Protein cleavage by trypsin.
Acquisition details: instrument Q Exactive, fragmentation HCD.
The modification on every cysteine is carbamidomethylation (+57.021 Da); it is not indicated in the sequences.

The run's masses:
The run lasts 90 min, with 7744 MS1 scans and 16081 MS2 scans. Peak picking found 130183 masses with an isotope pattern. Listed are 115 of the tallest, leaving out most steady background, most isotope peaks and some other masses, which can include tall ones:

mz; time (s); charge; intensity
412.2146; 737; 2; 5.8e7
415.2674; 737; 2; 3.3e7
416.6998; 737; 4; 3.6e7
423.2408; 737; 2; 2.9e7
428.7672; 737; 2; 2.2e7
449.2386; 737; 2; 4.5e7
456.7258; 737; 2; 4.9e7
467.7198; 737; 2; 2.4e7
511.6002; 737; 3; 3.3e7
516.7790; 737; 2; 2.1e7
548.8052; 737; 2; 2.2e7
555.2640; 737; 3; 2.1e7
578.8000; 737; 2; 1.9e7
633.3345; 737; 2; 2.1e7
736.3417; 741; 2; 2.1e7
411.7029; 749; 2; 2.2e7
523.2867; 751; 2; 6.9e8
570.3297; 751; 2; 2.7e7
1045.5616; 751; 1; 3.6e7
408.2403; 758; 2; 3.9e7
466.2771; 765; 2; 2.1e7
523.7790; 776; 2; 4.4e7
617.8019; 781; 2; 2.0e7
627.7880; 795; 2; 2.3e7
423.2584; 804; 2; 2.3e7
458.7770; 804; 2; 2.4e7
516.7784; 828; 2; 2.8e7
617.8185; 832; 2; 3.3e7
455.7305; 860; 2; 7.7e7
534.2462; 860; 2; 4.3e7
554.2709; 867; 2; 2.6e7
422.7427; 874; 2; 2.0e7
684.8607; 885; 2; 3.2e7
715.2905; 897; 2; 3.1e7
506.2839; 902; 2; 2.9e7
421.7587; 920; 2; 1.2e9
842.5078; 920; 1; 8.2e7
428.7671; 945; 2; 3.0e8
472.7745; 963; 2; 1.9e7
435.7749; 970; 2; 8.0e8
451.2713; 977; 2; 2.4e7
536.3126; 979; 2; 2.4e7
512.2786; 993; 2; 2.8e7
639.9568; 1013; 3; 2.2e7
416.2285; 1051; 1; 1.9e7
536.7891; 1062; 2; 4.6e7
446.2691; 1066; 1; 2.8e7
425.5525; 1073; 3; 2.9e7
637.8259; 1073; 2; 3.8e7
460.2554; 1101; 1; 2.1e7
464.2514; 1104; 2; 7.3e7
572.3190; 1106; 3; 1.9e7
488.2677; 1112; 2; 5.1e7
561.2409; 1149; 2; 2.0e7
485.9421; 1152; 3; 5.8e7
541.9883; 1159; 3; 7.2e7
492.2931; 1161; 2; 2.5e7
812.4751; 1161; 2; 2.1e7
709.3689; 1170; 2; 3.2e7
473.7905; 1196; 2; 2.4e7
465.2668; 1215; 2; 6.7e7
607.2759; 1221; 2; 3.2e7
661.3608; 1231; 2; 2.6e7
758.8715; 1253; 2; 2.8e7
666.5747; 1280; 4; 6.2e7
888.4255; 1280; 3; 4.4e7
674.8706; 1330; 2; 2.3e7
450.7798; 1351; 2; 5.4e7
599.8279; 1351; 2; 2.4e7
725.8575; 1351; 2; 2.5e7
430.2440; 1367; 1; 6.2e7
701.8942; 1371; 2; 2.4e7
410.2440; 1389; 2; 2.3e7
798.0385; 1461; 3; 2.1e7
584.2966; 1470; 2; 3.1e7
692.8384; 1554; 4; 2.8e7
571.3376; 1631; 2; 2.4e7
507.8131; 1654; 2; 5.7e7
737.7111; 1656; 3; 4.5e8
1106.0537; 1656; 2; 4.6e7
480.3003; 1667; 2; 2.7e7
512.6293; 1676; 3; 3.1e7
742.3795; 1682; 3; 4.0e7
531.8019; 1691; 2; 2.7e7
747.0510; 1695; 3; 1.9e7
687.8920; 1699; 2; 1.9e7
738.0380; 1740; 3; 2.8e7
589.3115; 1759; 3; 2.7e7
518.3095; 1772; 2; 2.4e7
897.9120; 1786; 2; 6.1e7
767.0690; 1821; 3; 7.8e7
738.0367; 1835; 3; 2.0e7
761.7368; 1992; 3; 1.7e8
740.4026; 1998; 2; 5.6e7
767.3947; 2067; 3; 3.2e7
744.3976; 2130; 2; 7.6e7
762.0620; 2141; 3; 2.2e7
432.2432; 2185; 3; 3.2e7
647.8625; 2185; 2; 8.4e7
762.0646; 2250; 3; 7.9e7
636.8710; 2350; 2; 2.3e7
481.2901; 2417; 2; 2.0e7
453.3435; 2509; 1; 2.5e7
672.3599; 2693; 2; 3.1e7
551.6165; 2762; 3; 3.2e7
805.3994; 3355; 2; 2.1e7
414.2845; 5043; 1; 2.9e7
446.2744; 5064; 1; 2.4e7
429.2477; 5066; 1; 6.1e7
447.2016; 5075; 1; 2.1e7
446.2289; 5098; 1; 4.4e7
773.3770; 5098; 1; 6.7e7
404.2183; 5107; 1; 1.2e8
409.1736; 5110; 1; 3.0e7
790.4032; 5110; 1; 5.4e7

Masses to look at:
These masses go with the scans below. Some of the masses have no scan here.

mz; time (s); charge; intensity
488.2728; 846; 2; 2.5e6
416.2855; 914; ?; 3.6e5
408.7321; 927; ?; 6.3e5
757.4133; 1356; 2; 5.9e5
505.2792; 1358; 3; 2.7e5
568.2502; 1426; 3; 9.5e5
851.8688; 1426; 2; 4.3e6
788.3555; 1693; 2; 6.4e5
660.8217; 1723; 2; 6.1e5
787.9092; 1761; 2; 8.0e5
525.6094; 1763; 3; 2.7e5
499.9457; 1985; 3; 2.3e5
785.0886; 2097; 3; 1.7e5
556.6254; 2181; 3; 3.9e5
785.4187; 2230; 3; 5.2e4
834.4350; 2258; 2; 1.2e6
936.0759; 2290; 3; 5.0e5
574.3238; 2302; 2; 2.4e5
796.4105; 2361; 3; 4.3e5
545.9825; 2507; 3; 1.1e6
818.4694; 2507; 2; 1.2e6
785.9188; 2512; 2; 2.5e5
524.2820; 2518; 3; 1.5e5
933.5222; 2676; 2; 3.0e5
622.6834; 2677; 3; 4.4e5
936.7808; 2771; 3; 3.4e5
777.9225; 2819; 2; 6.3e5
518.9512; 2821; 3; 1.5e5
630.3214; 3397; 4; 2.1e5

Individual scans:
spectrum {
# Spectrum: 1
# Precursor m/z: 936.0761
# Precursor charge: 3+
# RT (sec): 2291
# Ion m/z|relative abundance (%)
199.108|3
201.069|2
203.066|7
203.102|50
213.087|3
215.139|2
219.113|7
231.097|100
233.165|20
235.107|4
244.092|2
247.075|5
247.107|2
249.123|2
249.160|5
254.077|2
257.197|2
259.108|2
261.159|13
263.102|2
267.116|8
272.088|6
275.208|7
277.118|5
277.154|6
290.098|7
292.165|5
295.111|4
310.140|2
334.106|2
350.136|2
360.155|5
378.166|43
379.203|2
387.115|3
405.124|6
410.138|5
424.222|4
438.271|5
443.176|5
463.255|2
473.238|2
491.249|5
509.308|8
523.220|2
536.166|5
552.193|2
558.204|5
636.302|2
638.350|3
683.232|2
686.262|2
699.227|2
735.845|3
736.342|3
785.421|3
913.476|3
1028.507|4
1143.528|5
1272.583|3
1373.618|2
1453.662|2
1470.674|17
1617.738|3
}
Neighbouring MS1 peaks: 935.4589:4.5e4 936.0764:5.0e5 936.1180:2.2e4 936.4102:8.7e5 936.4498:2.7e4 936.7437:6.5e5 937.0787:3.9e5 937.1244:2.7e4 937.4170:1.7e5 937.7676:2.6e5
Peak identities: 199.108 -> int. PT; 203.066 -> int. DS; 203.102 -> a2; 213.087 -> b2-H2O; 231.097 -> b2; 233.165 -> int. FL-CO; 235.107 -> int. AY; 244.092 -> int. DQ; 247.075 -> int. MD; 249.123 -> int. EF-CO; 249.160 -> int. LY-CO; 257.197 -> y2-H2O; 259.108 -> int. EF-H2O; 261.159 -> int. FL; 263.102 -> int. DF; 267.116 -> int. YM-CO; 272.088 -> int. DSS-H2O; 275.208 -> y2; 277.118 -> int. EF; 277.154 -> int. LY; 290.098 -> int. DSS; 292.165 -> int. YK; 295.111 -> int. YM; 334.106 -> int. MDS; 350.136 -> int. SDF; 360.155 -> b3-H2O; 378.166 -> b3; 405.124 -> int. DSSD; 410.138 -> int. YMD; 424.222 -> int. FLY; 438.271 -> y3; 443.176 -> int. PTED; 463.255 -> a4; 473.238 -> b4-H2O; 491.249 -> b4; 509.308 -> y4; 523.220 -> int. LYMD; 558.204 -> int. PTEDD; 636.302 -> b5-H2O; 638.350 -> y5; 686.262 -> int. PTEDDQ; 735.845 -> y12++; 736.342 -> y12++ 13C; 785.421 -> y6; 913.476 -> y7; 1028.507 -> y8; 1143.528 -> y9; 1272.583 -> y10; 1373.618 -> y11; 1470.674 -> y12; 1617.738 -> y13
Hits:
#1 TEFLYMDSSDFPTEDDQFEAYKK | 99%

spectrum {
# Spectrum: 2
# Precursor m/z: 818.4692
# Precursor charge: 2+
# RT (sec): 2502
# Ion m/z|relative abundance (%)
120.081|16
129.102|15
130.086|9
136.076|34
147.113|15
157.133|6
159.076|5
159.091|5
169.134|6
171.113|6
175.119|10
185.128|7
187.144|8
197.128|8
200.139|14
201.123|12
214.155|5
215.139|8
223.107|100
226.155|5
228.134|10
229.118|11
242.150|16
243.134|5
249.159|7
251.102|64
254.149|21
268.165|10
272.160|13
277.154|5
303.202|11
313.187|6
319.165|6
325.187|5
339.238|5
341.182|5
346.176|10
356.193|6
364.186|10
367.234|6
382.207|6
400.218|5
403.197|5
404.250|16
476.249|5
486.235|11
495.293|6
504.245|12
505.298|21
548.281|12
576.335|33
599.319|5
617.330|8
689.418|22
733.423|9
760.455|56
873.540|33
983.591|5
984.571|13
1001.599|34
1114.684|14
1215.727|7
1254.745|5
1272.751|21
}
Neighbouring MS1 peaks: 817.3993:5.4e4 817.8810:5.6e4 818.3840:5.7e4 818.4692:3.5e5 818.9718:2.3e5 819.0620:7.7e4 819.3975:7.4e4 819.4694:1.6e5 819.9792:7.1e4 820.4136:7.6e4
Peak identities: 129.102 -> y1-H2O; 130.086 -> y1-NH3; 136.076 -> imm(Y); 147.113 -> y1; 157.133 -> int. IA-CO; 159.076 -> int. GT; 171.113 -> int. LG; 185.128 -> int. IA; 187.144 -> int. TL-CO; 197.128 -> int. TL-H2O; 214.155 -> int. LQ-CO; 215.139 -> int. TL; 223.107 -> a2; 242.150 -> int. LQ; 249.159 -> int. YL-CO; 251.102 -> b2; 254.149 -> int. LGT-H2O; 272.160 -> int. LGT; 277.154 -> int. YL; 303.202 -> y3; 313.187 -> int. QIA; 346.176 -> b3-H2O; 364.186 -> b3; 400.218 -> int. GTLQ; 403.197 -> b4-H2O; 404.250 -> y4; 504.245 -> b5-H2O; 505.298 -> y5; 576.335 -> y6; 617.330 -> b6-H2O; 689.418 -> y7; 760.455 -> y8; 873.540 -> y9; 983.591 -> y10-H2O; 984.571 -> y10-NH3; 1001.599 -> y10; 1114.684 -> y11; 1215.727 -> y12; 1254.745 -> y13-H2O; 1272.751 -> y13
Hits:
#1 SYLGTLQIAIATTGVK | 99%

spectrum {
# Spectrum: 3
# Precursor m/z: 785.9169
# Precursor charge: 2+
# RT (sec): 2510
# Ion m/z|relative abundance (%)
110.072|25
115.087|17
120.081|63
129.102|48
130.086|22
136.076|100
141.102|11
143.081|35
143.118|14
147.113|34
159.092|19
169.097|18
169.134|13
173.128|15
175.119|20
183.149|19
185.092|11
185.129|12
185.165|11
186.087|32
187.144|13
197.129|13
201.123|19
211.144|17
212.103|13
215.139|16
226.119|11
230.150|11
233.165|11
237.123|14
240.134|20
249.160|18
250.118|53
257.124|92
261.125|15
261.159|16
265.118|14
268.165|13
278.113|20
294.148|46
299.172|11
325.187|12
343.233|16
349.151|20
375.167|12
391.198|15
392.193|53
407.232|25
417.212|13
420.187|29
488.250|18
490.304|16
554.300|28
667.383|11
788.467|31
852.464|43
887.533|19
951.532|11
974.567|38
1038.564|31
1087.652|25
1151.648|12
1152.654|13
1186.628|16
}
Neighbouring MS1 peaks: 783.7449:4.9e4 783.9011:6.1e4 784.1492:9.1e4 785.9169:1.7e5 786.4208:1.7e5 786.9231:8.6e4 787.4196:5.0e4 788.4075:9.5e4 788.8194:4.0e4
Peak identities: 115.087 -> a2; 120.081 -> imm(F); 129.102 -> y1-H2O; 130.086 -> y1-NH3; 136.076 -> imm(Y); 143.081 -> b2; 147.113 -> y1; 230.150 -> y2-CH4SO; 257.124 -> b3; 294.148 -> y2; 299.172 -> int. GQL; 343.233 -> y3-CH4SO; 349.151 -> int. ANY; 391.198 -> int. NYL; 392.193 -> a4; 407.232 -> y3; 420.187 -> b4; 490.304 -> y4-CH4SO; 554.300 -> y4; 667.383 -> y5; 788.467 -> y7-CH4SO; 852.464 -> y7; 887.533 -> y8-CH4SO; 951.532 -> y8; 974.567 -> y9-CH4SO; 1038.564 -> y9; 1087.652 -> y10-CH4SO; 1151.648 -> y10; 1152.654 -> y10 13C
Hits:
#1 AANYLSVGQLFLM[+15.9949]K | 99%

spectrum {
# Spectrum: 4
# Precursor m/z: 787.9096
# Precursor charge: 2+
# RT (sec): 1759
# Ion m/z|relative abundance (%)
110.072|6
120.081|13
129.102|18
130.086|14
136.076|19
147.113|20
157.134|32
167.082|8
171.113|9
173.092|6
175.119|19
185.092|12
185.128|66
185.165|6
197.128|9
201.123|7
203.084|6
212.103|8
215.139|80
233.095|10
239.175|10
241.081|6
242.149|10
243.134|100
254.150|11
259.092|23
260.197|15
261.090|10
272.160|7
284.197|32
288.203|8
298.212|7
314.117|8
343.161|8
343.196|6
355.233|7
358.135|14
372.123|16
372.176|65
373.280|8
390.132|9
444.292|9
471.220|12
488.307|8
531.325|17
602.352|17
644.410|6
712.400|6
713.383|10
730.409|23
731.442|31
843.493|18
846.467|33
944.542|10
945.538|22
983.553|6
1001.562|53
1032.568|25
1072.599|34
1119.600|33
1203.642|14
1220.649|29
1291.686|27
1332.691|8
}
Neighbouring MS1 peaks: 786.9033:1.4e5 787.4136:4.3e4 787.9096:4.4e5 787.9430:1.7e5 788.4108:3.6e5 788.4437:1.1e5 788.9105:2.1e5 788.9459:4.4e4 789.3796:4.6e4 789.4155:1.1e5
Peak identities: 129.102 -> y1-H2O; 130.086 -> y1-NH3; 147.113 -> y1; 203.084 -> int. MA; 215.139 -> a2; 233.095 -> int. EM-CO; 241.081 -> int. EE-H2O; 242.149 -> int. IQ; 243.134 -> b2; 254.150 -> int. GTI-H2O; 259.092 -> int. EE; 260.197 -> y2; 261.090 -> int. EM; 272.160 -> int. GTI; 343.161 -> int. NDI; 343.196 -> int. TIQ; 358.135 -> int. QND; 372.123 -> int. EEM-H2O; 372.176 -> b3; 373.280 -> y3; 390.132 -> int. EEM; 471.220 -> int. IQND; 488.307 -> y4; 602.352 -> y5; 712.400 -> y6-H2O; 713.383 -> y6-NH3; 730.409 -> y6; 843.493 -> y7; 944.542 -> y8; 983.553 -> y9-H2O; 1001.562 -> y9; 1072.599 -> y10; 1203.642 -> y11; 1332.691 -> y12
Hits:
#1 LEEMAGTIQNDILK | 99%

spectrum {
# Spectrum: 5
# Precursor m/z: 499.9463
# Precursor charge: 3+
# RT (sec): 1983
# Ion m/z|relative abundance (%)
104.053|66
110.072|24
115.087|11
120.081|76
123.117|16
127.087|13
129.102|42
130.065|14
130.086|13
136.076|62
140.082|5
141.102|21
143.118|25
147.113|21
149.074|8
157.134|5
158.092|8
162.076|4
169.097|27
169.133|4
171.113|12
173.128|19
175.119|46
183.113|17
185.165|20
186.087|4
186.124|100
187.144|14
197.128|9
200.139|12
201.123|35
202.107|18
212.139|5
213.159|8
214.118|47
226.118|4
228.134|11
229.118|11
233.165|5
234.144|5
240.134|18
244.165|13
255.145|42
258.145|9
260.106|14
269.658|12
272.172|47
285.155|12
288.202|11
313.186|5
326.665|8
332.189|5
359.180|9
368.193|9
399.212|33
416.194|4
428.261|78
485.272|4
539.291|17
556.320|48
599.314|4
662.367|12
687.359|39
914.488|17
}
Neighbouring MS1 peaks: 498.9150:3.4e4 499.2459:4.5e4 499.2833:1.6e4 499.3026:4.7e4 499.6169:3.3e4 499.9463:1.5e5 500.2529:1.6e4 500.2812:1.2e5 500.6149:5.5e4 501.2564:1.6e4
Peak identities: 104.053 -> imm(M); 143.118 -> int. GL-CO; 158.092 -> y1-NH3; 169.133 -> int. VP-CO; 171.113 -> int. GL; 173.128 -> int. VT-CO; 175.119 -> y1; 183.113 -> int. VT-H2O; 186.087 -> int. QG; 186.124 -> y3++; 197.128 -> int. VP; 201.123 -> int. VT; 214.118 -> b2; 228.134 -> int. GLG; 240.134 -> int. VTG-H2O; 255.145 -> y2-NH3; 258.145 -> int. VTG; 260.106 -> int. MQ; 272.172 -> y2; 285.155 -> int. QGV; 313.186 -> b3; 416.194 -> int. MQGV; 428.261 -> y4; 539.291 -> y5-NH3; 556.320 -> y5; 687.359 -> y6; 914.488 -> y9
Hits:
#1 NVVTGLGGIMQGVPR | 99%

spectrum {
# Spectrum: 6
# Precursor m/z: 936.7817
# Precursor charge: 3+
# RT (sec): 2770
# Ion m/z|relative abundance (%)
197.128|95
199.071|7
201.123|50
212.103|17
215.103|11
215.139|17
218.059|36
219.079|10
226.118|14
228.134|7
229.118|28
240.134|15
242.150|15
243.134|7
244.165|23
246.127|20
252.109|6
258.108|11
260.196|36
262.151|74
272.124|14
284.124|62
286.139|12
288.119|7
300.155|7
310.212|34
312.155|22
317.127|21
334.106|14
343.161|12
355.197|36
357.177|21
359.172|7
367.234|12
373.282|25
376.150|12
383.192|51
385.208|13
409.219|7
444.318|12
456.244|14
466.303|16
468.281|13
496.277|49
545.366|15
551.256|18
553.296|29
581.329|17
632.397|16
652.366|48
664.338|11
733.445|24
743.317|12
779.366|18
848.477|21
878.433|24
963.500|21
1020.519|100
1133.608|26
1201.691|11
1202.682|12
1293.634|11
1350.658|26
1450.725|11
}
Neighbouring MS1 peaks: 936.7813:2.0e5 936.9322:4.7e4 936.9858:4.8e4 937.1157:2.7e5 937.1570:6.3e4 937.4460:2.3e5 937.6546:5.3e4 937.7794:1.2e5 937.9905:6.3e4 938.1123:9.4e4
Peak identities: 260.196 -> y2; 272.124 -> int. GVD; 284.124 -> b3; 286.139 -> int. GEV; 288.119 -> int. TGE; 310.212 -> int. PVL; 312.155 -> int. DPV; 317.127 -> int. VGC; 334.106 -> int. DMS; 343.161 -> int. GEVG; 355.197 -> a4; 367.234 -> int. PVLG; 373.282 -> y3; 383.192 -> b4; 385.208 -> int. LGVD; 444.318 -> y4; 466.303 -> int. PVLGV; 468.281 -> a5; 496.277 -> b5; 545.366 -> y5; 553.296 -> b6; 581.329 -> int. PVLGVD; 632.397 -> y6; 652.366 -> b7; 733.445 -> y7; 848.477 -> y8; 963.500 -> y9; 1020.519 -> y10; 1133.608 -> y11; 1293.634 -> y12; 1350.658 -> y13
Hits:
#1 ADPVLGVDMSSTGEVGCLGDDTSTALLK | 99%

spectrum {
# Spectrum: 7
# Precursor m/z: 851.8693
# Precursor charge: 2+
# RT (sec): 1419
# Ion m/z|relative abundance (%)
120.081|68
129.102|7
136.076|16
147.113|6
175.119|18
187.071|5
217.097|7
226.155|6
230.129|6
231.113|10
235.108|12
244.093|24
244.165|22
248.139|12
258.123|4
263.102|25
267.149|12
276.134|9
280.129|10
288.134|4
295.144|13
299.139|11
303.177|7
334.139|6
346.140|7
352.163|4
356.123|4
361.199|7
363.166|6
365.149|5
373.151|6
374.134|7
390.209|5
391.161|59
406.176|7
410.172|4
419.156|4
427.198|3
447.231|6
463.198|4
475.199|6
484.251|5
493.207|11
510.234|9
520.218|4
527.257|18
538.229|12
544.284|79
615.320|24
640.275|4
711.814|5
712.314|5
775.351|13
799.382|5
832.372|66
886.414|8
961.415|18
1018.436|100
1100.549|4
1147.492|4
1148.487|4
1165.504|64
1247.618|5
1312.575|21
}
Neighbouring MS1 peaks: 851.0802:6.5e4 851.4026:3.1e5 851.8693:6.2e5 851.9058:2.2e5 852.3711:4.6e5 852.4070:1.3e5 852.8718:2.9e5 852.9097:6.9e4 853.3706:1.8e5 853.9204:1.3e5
Peak identities: 120.081 -> imm(F); 175.119 -> y1; 187.071 -> int. GE; 235.108 -> a2; 244.093 -> int. DQ; 248.139 -> int. QF-CO; 263.102 -> b2; 267.149 -> int. FF-CO; 276.134 -> int. QF; 295.144 -> int. FF; 303.177 -> y2; 334.139 -> int. FGE; 352.163 -> int. FFG; 363.166 -> a3; 373.151 -> b3-H2O; 374.134 -> b3-NH3; 390.209 -> y3; 391.161 -> b3; 447.231 -> y4; 510.234 -> a4; 520.218 -> b4-H2O; 527.257 -> y5-NH3; 538.229 -> b4; 544.284 -> y5; 615.320 -> y6; 711.814 -> y13-H2O++; 712.314 -> y13-H2O++ 13C; 775.351 -> y7; 832.372 -> y8; 961.415 -> y9; 1018.436 -> y10; 1147.492 -> y11-H2O; 1148.487 -> y11-NH3; 1165.504 -> y11; 1312.575 -> y12
Hits:
#1 FDQFFGEGCAPGSQR | 99%

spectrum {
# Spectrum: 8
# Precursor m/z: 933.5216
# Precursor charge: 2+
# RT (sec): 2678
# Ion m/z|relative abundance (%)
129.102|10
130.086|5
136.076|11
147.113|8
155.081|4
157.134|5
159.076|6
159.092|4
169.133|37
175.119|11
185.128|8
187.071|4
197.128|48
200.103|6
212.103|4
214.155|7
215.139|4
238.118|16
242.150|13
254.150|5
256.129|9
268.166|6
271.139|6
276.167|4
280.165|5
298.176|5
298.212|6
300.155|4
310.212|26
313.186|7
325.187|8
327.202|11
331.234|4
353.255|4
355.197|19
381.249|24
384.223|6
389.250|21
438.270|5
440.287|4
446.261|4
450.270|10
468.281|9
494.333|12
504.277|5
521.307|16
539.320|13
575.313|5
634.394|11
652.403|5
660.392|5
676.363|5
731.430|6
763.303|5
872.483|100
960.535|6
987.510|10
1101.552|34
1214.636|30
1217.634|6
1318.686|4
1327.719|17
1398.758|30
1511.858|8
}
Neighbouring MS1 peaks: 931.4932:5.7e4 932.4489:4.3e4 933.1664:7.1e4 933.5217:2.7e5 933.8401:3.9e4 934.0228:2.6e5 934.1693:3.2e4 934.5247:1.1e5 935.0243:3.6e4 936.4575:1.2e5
Peak identities: 157.134 -> int. IA-CO; 159.076 -> b2; 169.133 -> int. PV-CO; 175.119 -> y1; 185.128 -> int. IA; 187.071 -> int. AD; 197.128 -> int. PV; 215.139 -> int. LT; 238.118 -> b3-H2O; 256.129 -> b3; 276.167 -> y2; 280.165 -> int. TPV-H2O; 298.176 -> int. TPV; 298.212 -> int. IAL; 300.155 -> int. ADL; 310.212 -> int. PVI; 327.202 -> a4; 355.197 -> b4; 381.249 -> int. PVIA; 389.250 -> y3; 440.287 -> a5; 450.270 -> b5-H2O; 468.281 -> b5; 494.333 -> int. PVIAL; 504.277 -> y4; 521.307 -> b6-H2O; 539.320 -> b6; 575.313 -> y5; 634.394 -> b7-H2O; 652.403 -> b7; 676.363 -> y6; 872.483 -> y8; 987.510 -> y9; 1101.552 -> y10; 1214.636 -> y11; 1327.719 -> y12; 1398.758 -> y13
Hits:
#1 GTPVIALINDPVTADLTR | 99%

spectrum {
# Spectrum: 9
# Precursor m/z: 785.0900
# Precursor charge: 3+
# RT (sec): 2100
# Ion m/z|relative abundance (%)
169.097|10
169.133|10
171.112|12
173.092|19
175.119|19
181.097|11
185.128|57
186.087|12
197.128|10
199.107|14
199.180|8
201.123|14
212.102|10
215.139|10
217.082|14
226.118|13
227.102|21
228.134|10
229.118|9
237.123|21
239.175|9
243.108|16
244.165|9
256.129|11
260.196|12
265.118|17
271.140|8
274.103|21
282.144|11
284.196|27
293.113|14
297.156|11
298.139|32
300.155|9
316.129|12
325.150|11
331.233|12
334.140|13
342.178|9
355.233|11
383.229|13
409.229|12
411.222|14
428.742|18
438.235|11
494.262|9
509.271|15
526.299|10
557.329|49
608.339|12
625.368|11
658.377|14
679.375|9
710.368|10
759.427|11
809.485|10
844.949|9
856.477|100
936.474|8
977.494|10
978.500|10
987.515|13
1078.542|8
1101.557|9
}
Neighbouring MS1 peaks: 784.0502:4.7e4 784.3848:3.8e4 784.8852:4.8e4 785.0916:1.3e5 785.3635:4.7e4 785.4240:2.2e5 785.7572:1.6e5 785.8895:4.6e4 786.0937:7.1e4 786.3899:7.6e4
Peak identities: 171.112 -> int. VA; 181.097 -> int. PT-H2O; 185.128 -> b2; 186.087 -> int. AN; 199.107 -> int. PT; 217.082 -> int. SE; 227.102 -> int. PE; 243.108 -> int. ANG; 260.196 -> y2; 271.140 -> int. NGV; 274.103 -> int. SEG; 282.144 -> int. PTT-H2O; 284.196 -> b3; 298.139 -> int. PEA; 300.155 -> int. PTT; 331.233 -> y3; 342.178 -> int. VANG; 355.233 -> b4; 411.222 -> int. PEAI; 428.742 -> y8++; 494.262 -> y9++; 509.271 -> b6-NH3; 526.299 -> b6; 557.329 -> y5; 608.339 -> b7-NH3; 625.368 -> b7; 658.377 -> y6; 759.427 -> y7; 809.485 -> b9; 856.477 -> y8; 987.515 -> y9; 1101.557 -> y10
Hits:
#1 ALVANGVIAVSEGANMPTTPEAIK | 99%

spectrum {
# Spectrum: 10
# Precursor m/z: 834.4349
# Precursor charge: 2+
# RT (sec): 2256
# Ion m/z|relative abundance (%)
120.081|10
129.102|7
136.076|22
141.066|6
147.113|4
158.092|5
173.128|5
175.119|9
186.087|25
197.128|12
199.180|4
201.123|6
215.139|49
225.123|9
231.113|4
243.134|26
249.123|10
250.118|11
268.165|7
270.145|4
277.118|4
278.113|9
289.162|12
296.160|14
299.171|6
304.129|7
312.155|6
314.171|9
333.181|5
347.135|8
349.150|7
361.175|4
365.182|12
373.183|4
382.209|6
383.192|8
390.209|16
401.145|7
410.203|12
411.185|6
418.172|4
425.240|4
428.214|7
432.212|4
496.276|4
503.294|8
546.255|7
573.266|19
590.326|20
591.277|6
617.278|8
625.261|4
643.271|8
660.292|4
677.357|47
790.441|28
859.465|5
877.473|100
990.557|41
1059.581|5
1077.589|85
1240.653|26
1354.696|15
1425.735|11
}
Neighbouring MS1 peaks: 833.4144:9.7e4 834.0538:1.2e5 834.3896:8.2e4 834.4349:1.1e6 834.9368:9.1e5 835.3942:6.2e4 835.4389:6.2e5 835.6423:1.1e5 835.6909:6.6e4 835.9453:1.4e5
Peak identities: 136.076 -> imm(Y); 158.092 -> y1-NH3; 173.128 -> int. SI-CO; 175.119 -> y1; 186.087 -> int. AN; 201.123 -> int. SI; 215.139 -> a2; 225.123 -> b2-H2O; 243.134 -> b2; 250.118 -> int. NY-CO; 278.113 -> int. NY; 289.162 -> y3; 296.160 -> b3-H2O; 299.171 -> int. LAN; 314.171 -> b3; 349.150 -> int. ANY; 373.183 -> y4-NH3; 390.209 -> y4; 410.203 -> b4-H2O; 411.185 -> b4-NH3; 428.214 -> b4; 503.294 -> y5; 573.266 -> b5-H2O; 590.326 -> y6; 591.277 -> b5; 660.292 -> b6-H2O; 677.357 -> y7; 790.441 -> y8; 859.465 -> y9-H2O; 877.473 -> y9; 990.557 -> y10; 1059.581 -> y11-H2O; 1077.589 -> y11; 1240.653 -> y12; 1354.696 -> y13; 1425.735 -> y14
Hits:
#1 ELANYSISLSSLTGGR | 50%
#2 ELANYSISLSSITGGR | 50%

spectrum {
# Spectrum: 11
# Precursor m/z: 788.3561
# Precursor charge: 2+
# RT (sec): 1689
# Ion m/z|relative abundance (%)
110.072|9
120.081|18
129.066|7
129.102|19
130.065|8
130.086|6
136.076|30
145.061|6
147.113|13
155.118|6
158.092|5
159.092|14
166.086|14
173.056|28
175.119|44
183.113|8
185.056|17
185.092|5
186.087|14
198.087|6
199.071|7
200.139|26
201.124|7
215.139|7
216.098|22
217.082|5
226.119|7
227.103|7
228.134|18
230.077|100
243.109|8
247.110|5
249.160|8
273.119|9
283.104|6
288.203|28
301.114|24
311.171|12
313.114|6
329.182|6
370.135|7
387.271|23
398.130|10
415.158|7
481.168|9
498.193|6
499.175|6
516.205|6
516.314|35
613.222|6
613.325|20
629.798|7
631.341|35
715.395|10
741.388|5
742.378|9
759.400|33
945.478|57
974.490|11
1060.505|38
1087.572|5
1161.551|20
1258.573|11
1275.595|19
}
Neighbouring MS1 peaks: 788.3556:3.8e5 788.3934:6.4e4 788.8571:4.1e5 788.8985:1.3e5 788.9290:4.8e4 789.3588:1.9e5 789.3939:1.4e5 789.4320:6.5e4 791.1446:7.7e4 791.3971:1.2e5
Peak identities: 129.066 -> int. GA; 145.061 -> a2; 158.092 -> y1-NH3; 159.092 -> imm(W); 173.056 -> b2; 175.119 -> y1; 186.087 -> int. AN; 198.087 -> int. NT-H2O; 199.071 -> int. TD-H2O; 216.098 -> int. NT; 217.082 -> int. TD; 230.077 -> b3; 243.109 -> int. GAN; 273.119 -> a4; 283.104 -> b4-H2O; 288.203 -> y2; 301.114 -> b4; 387.271 -> y3; 398.130 -> b5-NH3; 415.158 -> b5; 498.193 -> b6-H2O; 499.175 -> b6-NH3; 516.205 -> b6; 516.314 -> y4; 613.222 -> b7-H2O; 613.325 -> y5-H2O; 631.341 -> y5; 741.388 -> y6-H2O; 742.378 -> y6-NH3; 759.400 -> y6; 945.478 -> y7; 1060.505 -> y8; 1161.551 -> y9; 1258.573 -> y10-NH3; 1275.595 -> y10
Hits:
#1 DGGANTDWQDEVLR | 99%

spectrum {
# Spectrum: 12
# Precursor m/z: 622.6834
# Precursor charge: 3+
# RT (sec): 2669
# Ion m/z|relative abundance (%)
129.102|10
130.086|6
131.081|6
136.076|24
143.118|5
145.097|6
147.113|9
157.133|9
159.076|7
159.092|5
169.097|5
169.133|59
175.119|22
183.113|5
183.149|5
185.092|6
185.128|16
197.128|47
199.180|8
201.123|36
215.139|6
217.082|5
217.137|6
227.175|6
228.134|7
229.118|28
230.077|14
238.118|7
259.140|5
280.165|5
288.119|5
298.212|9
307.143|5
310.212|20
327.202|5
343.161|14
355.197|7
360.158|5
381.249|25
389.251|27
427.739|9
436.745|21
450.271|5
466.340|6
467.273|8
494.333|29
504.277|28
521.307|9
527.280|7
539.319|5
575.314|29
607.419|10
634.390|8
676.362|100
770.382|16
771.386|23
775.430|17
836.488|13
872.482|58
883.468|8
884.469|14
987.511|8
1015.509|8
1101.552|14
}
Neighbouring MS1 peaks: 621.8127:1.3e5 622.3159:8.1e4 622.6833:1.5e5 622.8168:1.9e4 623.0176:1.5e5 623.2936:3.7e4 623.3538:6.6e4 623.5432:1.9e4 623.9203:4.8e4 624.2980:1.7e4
The same neutral mass as scan 8, in a different charge state and at about the same time. The peaks in common include scan 8's y1, y3, y4, y5, y6, y8, y9 and y10.
Peak identities: 131.081 -> a2; 157.133 -> int. IA-CO; 159.076 -> b2; 169.133 -> int. PV-CO; 175.119 -> y1; 183.113 -> int. VT-H2O; 185.128 -> int. IA; 197.128 -> int. PV; 199.180 -> int. LI-CO; 201.123 -> int. VT; 215.139 -> int. LT; 227.175 -> int. LI; 228.134 -> a3; 229.118 -> int. DL; 230.077 -> int. ND; 238.118 -> b3-H2O; 259.140 -> y2-NH3; 288.119 -> int. TAD; 298.212 -> int. IAL; 310.212 -> int. PVI; 327.202 -> a4; 343.161 -> int. IND; 355.197 -> b4; 381.249 -> int. PVIA; 389.251 -> y3; 427.739 -> y8-H2O++; 436.745 -> y8++; 450.271 -> b5-H2O; 494.333 -> int. PVIAL; 504.277 -> y4; 521.307 -> b6-H2O; 539.319 -> b6; 575.314 -> y5; 607.419 -> int. PVIALI; 634.390 -> b7-H2O; 676.362 -> y6; 775.430 -> y7; 872.482 -> y8; 987.511 -> y9; 1101.552 -> y10
Hits:
#1 GTPVIALINDPVTADLTR | 99%

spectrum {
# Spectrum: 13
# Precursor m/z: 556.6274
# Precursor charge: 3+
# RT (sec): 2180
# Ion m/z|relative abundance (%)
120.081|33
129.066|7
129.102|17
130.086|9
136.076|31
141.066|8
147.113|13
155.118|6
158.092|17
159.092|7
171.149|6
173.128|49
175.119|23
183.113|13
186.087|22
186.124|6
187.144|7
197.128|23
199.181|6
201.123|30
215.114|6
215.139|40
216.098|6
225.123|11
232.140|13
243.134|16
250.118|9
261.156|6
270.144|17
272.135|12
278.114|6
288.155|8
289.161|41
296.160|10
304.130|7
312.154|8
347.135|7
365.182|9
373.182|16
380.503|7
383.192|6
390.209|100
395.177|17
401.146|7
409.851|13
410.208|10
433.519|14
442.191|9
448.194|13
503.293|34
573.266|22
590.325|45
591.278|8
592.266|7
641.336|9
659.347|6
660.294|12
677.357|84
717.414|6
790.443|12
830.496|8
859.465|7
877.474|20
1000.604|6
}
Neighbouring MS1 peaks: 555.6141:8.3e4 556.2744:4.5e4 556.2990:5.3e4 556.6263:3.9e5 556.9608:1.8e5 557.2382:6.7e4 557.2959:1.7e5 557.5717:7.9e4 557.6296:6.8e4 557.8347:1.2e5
Peak identities: 136.076 -> imm(Y); 158.092 -> y1-NH3; 173.128 -> int. SI-CO; 175.119 -> y1; 183.113 -> int. SI-H2O; 186.087 -> int. AN; 201.123 -> int. SI; 215.114 -> y2-NH3; 215.139 -> a2; 216.098 -> int. TGG; 225.123 -> b2-H2O; 232.140 -> y2; 243.134 -> b2; 250.118 -> int. NY-CO; 270.144 -> int. SIS-H2O; 272.135 -> y3-NH3; 278.114 -> int. NY; 288.155 -> int. SIS; 289.161 -> y3; 296.160 -> b3-H2O; 373.182 -> y4-NH3; 390.209 -> y4; 503.293 -> y5; 573.266 -> b5-H2O; 590.325 -> y6; 591.278 -> b5; 659.347 -> y7-H2O; 660.294 -> b6-H2O; 677.357 -> y7; 790.443 -> y8; 859.465 -> y9-H2O; 877.474 -> y9
Hits:
#1 ELANYSISLSSLTGGR | 50%
#2 ELANYSISLSSITGGR | 50%

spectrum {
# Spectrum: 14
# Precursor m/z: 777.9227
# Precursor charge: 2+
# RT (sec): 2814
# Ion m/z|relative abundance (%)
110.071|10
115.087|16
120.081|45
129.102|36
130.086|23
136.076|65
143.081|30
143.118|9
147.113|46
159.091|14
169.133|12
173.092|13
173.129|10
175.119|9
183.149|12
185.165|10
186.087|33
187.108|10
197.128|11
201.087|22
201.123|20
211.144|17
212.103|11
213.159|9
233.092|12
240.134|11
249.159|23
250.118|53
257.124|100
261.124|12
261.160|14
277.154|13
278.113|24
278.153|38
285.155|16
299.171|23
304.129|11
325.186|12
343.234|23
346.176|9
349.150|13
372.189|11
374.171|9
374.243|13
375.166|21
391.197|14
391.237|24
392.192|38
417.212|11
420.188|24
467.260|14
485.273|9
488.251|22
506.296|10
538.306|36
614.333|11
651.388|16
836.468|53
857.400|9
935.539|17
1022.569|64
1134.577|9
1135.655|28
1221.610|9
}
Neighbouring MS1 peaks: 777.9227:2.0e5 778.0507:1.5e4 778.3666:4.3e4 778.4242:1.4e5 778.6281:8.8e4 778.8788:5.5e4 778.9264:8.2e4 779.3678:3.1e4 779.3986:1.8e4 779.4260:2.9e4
Against scan 3, this peptide measures about 15.99 Da lighter. Recurring here: that scan's b2, b3, b4 and y1. Shifted by that mass: scan 3's y2 to 278.153, y3 to 391.237, y4 to 538.306, y5 to 651.388, y7 to 836.468.
Peak identities: 115.087 -> a2; 120.081 -> imm(F); 129.102 -> y1-H2O; 130.086 -> y1-NH3; 136.076 -> imm(Y); 143.081 -> b2; 147.113 -> y1; 173.129 -> int. LS-CO; 186.087 -> int. AN; 187.108 -> int. SV; 201.123 -> int. LS; 249.159 -> int. YL-CO; 250.118 -> int. NY-CO; 257.124 -> b3; 261.124 -> y2-NH3; 261.160 -> int. LF; 277.154 -> int. YL; 278.113 -> int. NY; 278.153 -> y2; 285.155 -> int. VGQ; 299.171 -> int. GQL; 349.150 -> int. ANY; 372.189 -> int. SVGQ; 374.243 -> int. LFL; 391.197 -> int. NYL; 391.237 -> y3; 392.192 -> a4; 420.188 -> b4; 538.306 -> y4; 651.388 -> y5; 836.468 -> y7; 935.539 -> y8; 1022.569 -> y9; 1135.655 -> y10
Hits:
#1 AANYLSVGQLFLMK | 99%

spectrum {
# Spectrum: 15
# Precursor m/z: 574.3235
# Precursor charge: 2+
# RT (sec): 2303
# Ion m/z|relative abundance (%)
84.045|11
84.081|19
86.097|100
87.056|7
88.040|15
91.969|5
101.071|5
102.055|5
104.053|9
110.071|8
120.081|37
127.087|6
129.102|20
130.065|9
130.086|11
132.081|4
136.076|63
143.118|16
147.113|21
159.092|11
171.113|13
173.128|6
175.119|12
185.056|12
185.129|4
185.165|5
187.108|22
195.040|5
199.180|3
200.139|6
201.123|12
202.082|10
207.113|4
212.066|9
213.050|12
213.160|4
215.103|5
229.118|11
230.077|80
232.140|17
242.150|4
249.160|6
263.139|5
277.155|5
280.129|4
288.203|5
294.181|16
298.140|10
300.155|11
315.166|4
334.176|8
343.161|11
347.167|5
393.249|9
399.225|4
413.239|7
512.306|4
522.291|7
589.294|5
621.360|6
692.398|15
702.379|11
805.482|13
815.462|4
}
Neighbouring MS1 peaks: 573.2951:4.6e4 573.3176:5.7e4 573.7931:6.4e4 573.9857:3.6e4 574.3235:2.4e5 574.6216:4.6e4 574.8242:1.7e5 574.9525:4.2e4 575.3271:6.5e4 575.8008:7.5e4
Peak identities: 84.045 -> imm(E-H2O); 84.081 -> imm(K-NH3); 86.097 -> imm(L/I); 87.056 -> imm(N); 88.040 -> a1; 102.055 -> imm(E); 120.081 -> imm(F); 129.102 -> y1-H2O; 130.086 -> y1-NH3; 143.118 -> int. AV-CO; 147.113 -> y1; 171.113 -> int. AV; 185.129 -> int. LA; 201.123 -> int. VE-CO; 202.082 -> a2; 212.066 -> b2-H2O; 213.050 -> b2-NH3; 229.118 -> int. VE; 230.077 -> b2; 277.155 -> y2-NH3; 294.181 -> y2; 300.155 -> int. AVE; 315.166 -> a3; 343.161 -> b3; 393.249 -> y3; 399.225 -> int. AVEV; 413.239 -> int. LAVE; 522.291 -> y4; 621.360 -> y5; 692.398 -> y6; 805.482 -> y7
Hits:
#1 DNILAVEVFK | 50%
#2 DNLLAVEVFK | 50%

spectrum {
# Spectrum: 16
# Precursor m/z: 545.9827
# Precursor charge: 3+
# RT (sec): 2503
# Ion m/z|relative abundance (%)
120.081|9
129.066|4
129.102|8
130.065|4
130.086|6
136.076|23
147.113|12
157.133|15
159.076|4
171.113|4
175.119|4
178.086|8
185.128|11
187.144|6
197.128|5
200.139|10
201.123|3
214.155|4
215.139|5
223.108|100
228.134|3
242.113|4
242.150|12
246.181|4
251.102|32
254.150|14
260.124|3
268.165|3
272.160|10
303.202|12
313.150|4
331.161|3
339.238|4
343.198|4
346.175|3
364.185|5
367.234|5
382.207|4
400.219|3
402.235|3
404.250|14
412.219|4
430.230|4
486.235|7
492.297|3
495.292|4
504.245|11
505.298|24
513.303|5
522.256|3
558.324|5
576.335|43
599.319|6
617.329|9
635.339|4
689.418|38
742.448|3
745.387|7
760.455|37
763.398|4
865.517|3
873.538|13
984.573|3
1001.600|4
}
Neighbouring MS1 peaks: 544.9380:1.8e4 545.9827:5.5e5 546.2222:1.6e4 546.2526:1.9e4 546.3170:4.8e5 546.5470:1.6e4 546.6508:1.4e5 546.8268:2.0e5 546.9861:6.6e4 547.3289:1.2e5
Same neutral mass as scan 2, at another charge and at about the same time. Shared peaks include that scan's y3, y4, y5, y6, y7, y8, y9 and y10.
Peak identities: 129.102 -> y1-H2O; 130.086 -> y1-NH3; 136.076 -> imm(Y); 147.113 -> y1; 157.133 -> int. IA-CO; 159.076 -> int. GT; 171.113 -> int. LG; 185.128 -> int. IA; 187.144 -> int. TL-CO; 197.128 -> int. TL-H2O; 214.155 -> int. LQ-CO; 215.139 -> int. TL; 223.108 -> a2; 242.113 -> int. TTG-H2O; 242.150 -> int. LQ; 246.181 -> y2; 251.102 -> b2; 254.150 -> int. LGT-H2O; 260.124 -> int. TTG; 272.160 -> int. LGT; 303.202 -> y3; 331.161 -> int. ATTG; 343.198 -> int. TLQ; 346.175 -> b3-H2O; 364.185 -> b3; 400.219 -> int. GTLQ; 404.250 -> y4; 492.297 -> y10-H2O++; 504.245 -> b5-H2O; 505.298 -> y5; 522.256 -> b5; 558.324 -> y6-H2O; 576.335 -> y6; 617.329 -> b6-H2O; 635.339 -> b6; 689.418 -> y7; 742.448 -> y8-H2O; 745.387 -> b7-H2O; 760.455 -> y8; 763.398 -> b7; 873.538 -> y9; 984.573 -> y10-NH3; 1001.600 -> y10
Hits:
#1 SYLGTLQIAIATTGVK | 99%

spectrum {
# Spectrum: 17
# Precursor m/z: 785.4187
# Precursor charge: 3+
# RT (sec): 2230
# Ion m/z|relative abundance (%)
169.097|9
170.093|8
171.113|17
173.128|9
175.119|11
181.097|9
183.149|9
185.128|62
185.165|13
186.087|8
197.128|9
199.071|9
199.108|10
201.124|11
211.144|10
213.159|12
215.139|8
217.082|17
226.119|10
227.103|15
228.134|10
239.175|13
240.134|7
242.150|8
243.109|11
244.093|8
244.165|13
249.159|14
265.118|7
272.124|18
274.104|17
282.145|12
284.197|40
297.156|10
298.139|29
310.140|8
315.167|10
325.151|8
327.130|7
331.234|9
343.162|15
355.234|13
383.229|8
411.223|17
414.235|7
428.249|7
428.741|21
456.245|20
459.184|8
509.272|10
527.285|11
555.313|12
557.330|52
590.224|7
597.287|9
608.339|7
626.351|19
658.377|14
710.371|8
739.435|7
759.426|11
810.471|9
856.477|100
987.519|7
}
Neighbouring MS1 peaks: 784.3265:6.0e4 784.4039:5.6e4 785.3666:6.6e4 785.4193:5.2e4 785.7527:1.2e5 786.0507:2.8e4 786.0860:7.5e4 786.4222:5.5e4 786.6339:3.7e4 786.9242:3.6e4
Compared with scan 9, the neutral mass is about 0.99 Da heavier. Recurring here: that scan's b4, y3, y5, y6, y7, y8, y8++ and y9. Shifted by that mass: that scan's b6 to 527.285, b7 to 626.351, b9 to 810.471.
Peak identities: 171.113 -> int. VA; 181.097 -> int. PT-H2O; 185.128 -> b2; 185.165 -> int. LV-CO; 186.087 -> int. AN; 199.071 -> int. SE-H2O; 199.108 -> int. PT; 213.159 -> int. LV; 217.082 -> int. SE; 227.103 -> int. PE; 243.109 -> int. GAN; 244.093 -> int. AN[+0.9840]G; 272.124 -> int. N[+0.9840]GV; 274.104 -> int. SEG; 284.197 -> b3; 298.139 -> int. PEA; 331.234 -> y3; 343.162 -> int. VAN[+0.9840]G; 355.234 -> b4; 411.223 -> int. PEAI; 428.741 -> y8++; 509.272 -> b6-H2O; 527.285 -> b6; 557.330 -> y5; 597.287 -> int. PTTPEA; 608.339 -> b7-H2O; 626.351 -> b7; 658.377 -> y6; 739.435 -> b8; 759.426 -> y7; 810.471 -> b9; 856.477 -> y8; 987.519 -> y9
Hits:
#1 ALVAN[+0.9840]GVIAVSEGANMPTTPEAIK | 95%

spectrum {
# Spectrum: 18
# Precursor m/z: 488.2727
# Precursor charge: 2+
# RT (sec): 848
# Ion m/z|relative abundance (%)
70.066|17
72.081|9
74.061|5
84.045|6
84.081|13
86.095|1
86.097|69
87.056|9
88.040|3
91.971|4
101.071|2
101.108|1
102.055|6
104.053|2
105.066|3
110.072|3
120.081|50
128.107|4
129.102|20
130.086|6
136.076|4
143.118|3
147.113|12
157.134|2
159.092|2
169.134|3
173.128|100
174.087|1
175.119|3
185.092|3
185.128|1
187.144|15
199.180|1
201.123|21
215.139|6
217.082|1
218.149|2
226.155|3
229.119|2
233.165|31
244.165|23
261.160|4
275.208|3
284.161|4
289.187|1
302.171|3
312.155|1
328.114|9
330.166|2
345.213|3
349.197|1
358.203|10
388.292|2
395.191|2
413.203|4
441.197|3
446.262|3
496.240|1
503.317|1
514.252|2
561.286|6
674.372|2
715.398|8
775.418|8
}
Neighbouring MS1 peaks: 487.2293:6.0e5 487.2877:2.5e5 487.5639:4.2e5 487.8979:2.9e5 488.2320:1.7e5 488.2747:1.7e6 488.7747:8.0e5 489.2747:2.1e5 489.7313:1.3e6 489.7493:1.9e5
Peak identities: 70.066 -> imm(P); 74.061 -> imm(T); 84.081 -> imm(K-NH3); 86.097 -> imm(L/I); 88.040 -> imm(D); 101.108 -> imm(K); 129.102 -> y1-H2O; 130.086 -> y1-NH3; 147.113 -> y1; 173.128 -> a2; 187.144 -> int. IT-CO; 201.123 -> b2; 215.139 -> int. IT; 217.082 -> int. DT; 226.155 -> y2-H2O; 229.119 -> int. ID; 244.165 -> y2; 284.161 -> b3-H2O; 302.171 -> b3; 312.155 -> int. TID-H2O; 330.166 -> int. TID; 345.213 -> y3; 446.262 -> y4; 561.286 -> y5; 674.372 -> y6; 775.418 -> y7
Hits:
#1 SITIDTTPK | 99%

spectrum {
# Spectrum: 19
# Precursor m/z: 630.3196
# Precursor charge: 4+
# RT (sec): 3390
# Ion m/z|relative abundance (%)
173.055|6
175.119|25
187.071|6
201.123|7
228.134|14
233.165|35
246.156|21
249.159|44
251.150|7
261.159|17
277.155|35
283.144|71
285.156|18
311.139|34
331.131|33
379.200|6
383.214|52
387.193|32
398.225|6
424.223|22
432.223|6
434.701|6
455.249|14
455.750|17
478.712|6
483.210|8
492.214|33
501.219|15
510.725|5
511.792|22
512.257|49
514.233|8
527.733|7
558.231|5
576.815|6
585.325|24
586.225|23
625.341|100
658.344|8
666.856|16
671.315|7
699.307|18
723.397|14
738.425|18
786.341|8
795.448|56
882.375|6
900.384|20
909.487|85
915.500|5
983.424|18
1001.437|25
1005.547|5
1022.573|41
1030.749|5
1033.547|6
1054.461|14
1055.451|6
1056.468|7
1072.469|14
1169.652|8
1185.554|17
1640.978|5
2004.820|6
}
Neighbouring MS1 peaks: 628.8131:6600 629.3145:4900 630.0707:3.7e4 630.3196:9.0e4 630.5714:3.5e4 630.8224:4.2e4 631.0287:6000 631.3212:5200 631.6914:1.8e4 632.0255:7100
Peak identities: 173.055 -> b2; 175.119 -> y1; 187.071 -> int. GE; 201.123 -> int. LS; 228.134 -> int. LN; 233.165 -> int. FL-CO; 246.156 -> y2; 249.159 -> int. LY-CO; 251.150 -> int. HL; 261.159 -> int. FL; 277.155 -> int. LY; 283.144 -> int. YF-CO; 285.156 -> int. LNG; 311.139 -> int. YF; 383.214 -> y3; 398.225 -> y7++; 424.223 -> int. LYF; 432.223 -> int. FLNG; 455.249 -> y8++; 511.792 -> y9++; 512.257 -> y4; 558.231 -> a5; 576.815 -> y10-NH3++; 585.325 -> y10++; 586.225 -> b5; 625.341 -> y5; 658.344 -> y11-NH3++; 666.856 -> y11++; 671.315 -> a6; 699.307 -> b6; 723.397 -> y12++; 738.425 -> y6; 786.341 -> b7; 795.448 -> y7; 909.487 -> y8; 1005.547 -> y9-NH3; 1022.573 -> y9; 1055.451 -> b10-H2O; 1169.652 -> y10
Hits:
#1 DGEFHLSDTALYFLNGILEHAR | 90%

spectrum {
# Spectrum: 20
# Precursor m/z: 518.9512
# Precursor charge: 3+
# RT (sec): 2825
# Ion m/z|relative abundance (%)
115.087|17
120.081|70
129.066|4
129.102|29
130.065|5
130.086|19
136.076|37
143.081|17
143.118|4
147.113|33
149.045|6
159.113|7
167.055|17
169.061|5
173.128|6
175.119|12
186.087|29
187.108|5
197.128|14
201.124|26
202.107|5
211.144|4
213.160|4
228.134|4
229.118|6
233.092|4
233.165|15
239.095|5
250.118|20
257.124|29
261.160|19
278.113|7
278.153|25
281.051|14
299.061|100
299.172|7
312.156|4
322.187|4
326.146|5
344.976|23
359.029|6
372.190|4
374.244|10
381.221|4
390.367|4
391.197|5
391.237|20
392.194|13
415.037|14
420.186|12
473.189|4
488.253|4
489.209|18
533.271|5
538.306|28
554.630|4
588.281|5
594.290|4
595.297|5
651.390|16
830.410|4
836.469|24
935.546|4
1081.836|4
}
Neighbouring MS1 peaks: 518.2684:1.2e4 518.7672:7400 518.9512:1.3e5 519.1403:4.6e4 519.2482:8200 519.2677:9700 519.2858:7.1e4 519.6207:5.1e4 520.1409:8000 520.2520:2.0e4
Same neutral mass as scan 14, at another charge and at about the same time. Shared peaks include that scan's b4, y1, y2, y3, y4, y5, y7 and y8.
Peak identities: 115.087 -> a2; 120.081 -> imm(F); 129.102 -> y1-H2O; 130.086 -> y1-NH3; 136.076 -> imm(Y); 143.081 -> b2; 147.113 -> y1; 159.113 -> int. SV-CO; 173.128 -> int. LS-CO; 186.087 -> int. AN; 187.108 -> int. SV; 201.124 -> int. LS; 233.165 -> int. LF-CO; 250.118 -> int. NY-CO; 257.124 -> b3; 261.160 -> int. LF; 278.113 -> int. NY; 278.153 -> y2; 299.172 -> int. GQL; 372.190 -> int. SVGQ; 374.244 -> int. LFL; 391.197 -> int. NYL; 391.237 -> y3; 392.194 -> a4; 420.186 -> b4; 533.271 -> b5; 538.306 -> y4; 651.390 -> y5; 836.469 -> y7; 935.546 -> y8
Hits:
#1 AANYLSVGQLFLMK | 99%

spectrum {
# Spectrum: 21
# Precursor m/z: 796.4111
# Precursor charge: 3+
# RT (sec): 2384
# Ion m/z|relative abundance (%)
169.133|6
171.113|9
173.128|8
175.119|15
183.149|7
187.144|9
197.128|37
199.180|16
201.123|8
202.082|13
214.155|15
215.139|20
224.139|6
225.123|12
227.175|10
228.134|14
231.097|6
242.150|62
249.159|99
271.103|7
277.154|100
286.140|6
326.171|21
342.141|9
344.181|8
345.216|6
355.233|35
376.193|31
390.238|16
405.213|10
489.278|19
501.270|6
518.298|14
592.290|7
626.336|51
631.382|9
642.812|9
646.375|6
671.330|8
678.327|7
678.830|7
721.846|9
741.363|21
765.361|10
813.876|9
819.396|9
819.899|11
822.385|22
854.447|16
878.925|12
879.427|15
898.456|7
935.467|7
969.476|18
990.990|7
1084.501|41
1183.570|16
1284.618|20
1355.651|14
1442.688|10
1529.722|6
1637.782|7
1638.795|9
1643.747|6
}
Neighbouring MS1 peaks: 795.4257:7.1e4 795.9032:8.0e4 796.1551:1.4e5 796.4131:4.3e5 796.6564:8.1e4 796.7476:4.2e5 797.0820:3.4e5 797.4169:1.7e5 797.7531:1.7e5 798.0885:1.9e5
Peak identities: 173.128 -> int. TV-CO; 175.119 -> y1; 199.180 -> int. LI-CO; 201.123 -> int. TV; 202.082 -> int. NS; 214.155 -> int. IQ-CO; 227.175 -> int. LI; 228.134 -> int. IN; 242.150 -> int. IQ; 249.159 -> a2; 277.154 -> b2; 355.233 -> int. LIQ; 376.193 -> y3; 390.238 -> b3; 489.278 -> y4; 501.270 -> b4-NH3; 518.298 -> b4; 592.290 -> y10++; 626.336 -> y5; 631.382 -> b5; 642.812 -> y11++; 678.327 -> y12++; 678.830 -> y12++ 13C; 721.846 -> y13++; 741.363 -> y6; 765.361 -> y14++; 813.876 -> y15-NH3++; 822.385 -> y15++; 854.447 -> y7; 878.925 -> y16++; 879.427 -> y16++ 13C; 935.467 -> y17++; 969.476 -> y8; 990.990 -> y18-NH3++; 1084.501 -> y9; 1183.570 -> y10; 1284.618 -> y11; 1355.651 -> y12; 1442.688 -> y13; 1529.722 -> y14; 1643.747 -> y15
Hits:
#1 YLIQLINSSATVDDIDHLSNR | 99%
Likely interfering peptide: LTEIGIDGFNNQLKPTFEAGHQVWYFR/4 at m/z 795.91, with 215.139 -> b2; 344.181 -> b3; 671.330 -> y4; 898.456 -> y6; 1637.782 -> y13

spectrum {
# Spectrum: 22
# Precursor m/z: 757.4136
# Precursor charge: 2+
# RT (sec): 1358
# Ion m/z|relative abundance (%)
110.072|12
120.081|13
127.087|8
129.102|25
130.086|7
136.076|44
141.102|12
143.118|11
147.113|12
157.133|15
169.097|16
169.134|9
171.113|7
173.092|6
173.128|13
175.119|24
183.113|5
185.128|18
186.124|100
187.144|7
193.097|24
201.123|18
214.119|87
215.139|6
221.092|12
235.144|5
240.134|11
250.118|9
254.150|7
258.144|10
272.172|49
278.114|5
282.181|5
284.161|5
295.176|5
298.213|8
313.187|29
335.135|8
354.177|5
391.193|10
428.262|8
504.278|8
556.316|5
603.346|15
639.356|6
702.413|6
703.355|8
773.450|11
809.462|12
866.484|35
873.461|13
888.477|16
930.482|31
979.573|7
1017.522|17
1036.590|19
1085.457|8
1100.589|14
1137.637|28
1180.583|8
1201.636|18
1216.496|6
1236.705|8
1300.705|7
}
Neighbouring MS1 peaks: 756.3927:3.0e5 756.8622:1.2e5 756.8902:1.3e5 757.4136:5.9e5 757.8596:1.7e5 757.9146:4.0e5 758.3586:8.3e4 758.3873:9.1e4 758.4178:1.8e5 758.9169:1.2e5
Relative to scan 5, the neutral mass is about 16.00 Da heavier. Recurring here: scan 5's b2, b3, y1, y2, y4 and y5. Moved by the same mass: scan 5's y6 to 703.355, y9 to 930.482.
Peak identities: 175.119 -> y1; 186.124 -> a2; 214.119 -> b2; 240.134 -> int. VTG-H2O; 254.150 -> int. GVP; 258.144 -> int. VTG; 272.172 -> y2; 295.176 -> b3-H2O; 313.187 -> b3; 428.262 -> y4; 556.316 -> y5; 639.356 -> y6-CH4SO; 703.355 -> y6; 809.462 -> y8-CH4SO; 866.484 -> y9-CH4SO; 873.461 -> y8; 930.482 -> y9; 979.573 -> y10-CH4SO; 1036.590 -> y11-CH4SO; 1100.589 -> y11; 1137.637 -> y12-CH4SO; 1201.636 -> y12; 1236.705 -> y13-CH4SO; 1300.705 -> y13
Hits:
#1 NVVTGLGGIM[+15.9949]QGVPR | 99%

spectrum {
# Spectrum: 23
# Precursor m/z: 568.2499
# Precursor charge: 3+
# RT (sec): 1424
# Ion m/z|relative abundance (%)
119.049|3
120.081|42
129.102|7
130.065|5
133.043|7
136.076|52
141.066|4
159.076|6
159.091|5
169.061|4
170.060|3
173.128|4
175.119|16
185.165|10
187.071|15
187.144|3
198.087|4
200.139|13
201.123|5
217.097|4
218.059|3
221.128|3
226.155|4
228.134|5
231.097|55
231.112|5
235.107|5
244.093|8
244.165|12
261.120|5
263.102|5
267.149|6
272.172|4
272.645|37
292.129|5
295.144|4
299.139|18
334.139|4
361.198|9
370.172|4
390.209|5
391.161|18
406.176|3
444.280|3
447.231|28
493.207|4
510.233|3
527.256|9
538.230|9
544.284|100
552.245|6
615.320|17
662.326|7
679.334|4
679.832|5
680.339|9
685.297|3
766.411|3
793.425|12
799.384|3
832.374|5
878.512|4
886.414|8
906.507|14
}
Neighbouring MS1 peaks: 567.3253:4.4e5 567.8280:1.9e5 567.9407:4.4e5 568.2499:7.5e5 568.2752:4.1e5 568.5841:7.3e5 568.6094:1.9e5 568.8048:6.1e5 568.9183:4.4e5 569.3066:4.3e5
Same neutral mass as scan 7, in a different charge state and at about the same time. The peaks in common include that scan's b3, b4, y1, y3, y4, y5, y6 and y8.
Peak identities: 120.081 -> imm(F); 133.043 -> imm(C(cam)); 159.076 -> int. GE-CO; 169.061 -> int. GE-H2O; 175.119 -> y1; 187.071 -> int. GE; 218.059 -> int. GC; 235.107 -> a2; 244.093 -> int. DQ; 263.102 -> b2; 267.149 -> int. FF-CO; 272.645 -> y5++; 295.144 -> int. FF; 334.139 -> int. FGE; 370.172 -> int. PGSQ; 390.209 -> y3; 391.161 -> b3; 447.231 -> y4; 510.233 -> a4; 527.256 -> y5-NH3; 538.230 -> b4; 544.284 -> y5; 615.320 -> y6; 685.297 -> b5; 832.374 -> y8
Hits:
#1 FDQFFGEGCAPGSQR | 99%

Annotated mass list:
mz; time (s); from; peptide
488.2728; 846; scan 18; SITIDTTPK
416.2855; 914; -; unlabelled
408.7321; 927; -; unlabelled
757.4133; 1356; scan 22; NVVTGLGGIM[+15.9949]QGVPR
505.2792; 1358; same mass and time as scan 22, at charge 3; NVVTGLGGIM[+15.9949]QGVPR
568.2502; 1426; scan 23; FDQFFGEGCAPGSQR
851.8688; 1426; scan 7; FDQFFGEGCAPGSQR
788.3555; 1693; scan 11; DGGANTDWQDEVLR
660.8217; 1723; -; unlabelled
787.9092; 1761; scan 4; LEEMAGTIQNDILK
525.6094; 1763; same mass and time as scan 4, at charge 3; LEEMAGTIQNDILK
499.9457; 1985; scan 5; NVVTGLGGIMQGVPR
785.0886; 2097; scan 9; ALVANGVIAVSEGANMPTTPEAIK
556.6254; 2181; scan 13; ELANYSISLSSLTGGR (I or L uncertain)
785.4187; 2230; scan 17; ALVAN[+0.9840]GVIAVSEGANMPTTPEAIK
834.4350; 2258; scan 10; ELANYSISLSSLTGGR (I or L uncertain)
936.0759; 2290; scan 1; TEFLYMDSSDFPTEDDQFEAYKK
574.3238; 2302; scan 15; DNILAVEVFK (I or L uncertain)
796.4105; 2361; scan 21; YLIQLINSSATVDDIDHLSNR
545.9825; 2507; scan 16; SYLGTLQIAIATTGVK
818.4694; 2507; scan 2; SYLGTLQIAIATTGVK
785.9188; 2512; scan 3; AANYLSVGQLFLM[+15.9949]K
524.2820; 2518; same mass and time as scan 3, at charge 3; AANYLSVGQLFLM[+15.9949]K
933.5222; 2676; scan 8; GTPVIALINDPVTADLTR
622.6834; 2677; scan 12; GTPVIALINDPVTADLTR
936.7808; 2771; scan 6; ADPVLGVDMSSTGEVGCLGDDTSTALLK
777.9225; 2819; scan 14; AANYLSVGQLFLMK
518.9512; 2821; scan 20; AANYLSVGQLFLMK
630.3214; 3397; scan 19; DGEFHLSDTALYFLNGILEHAR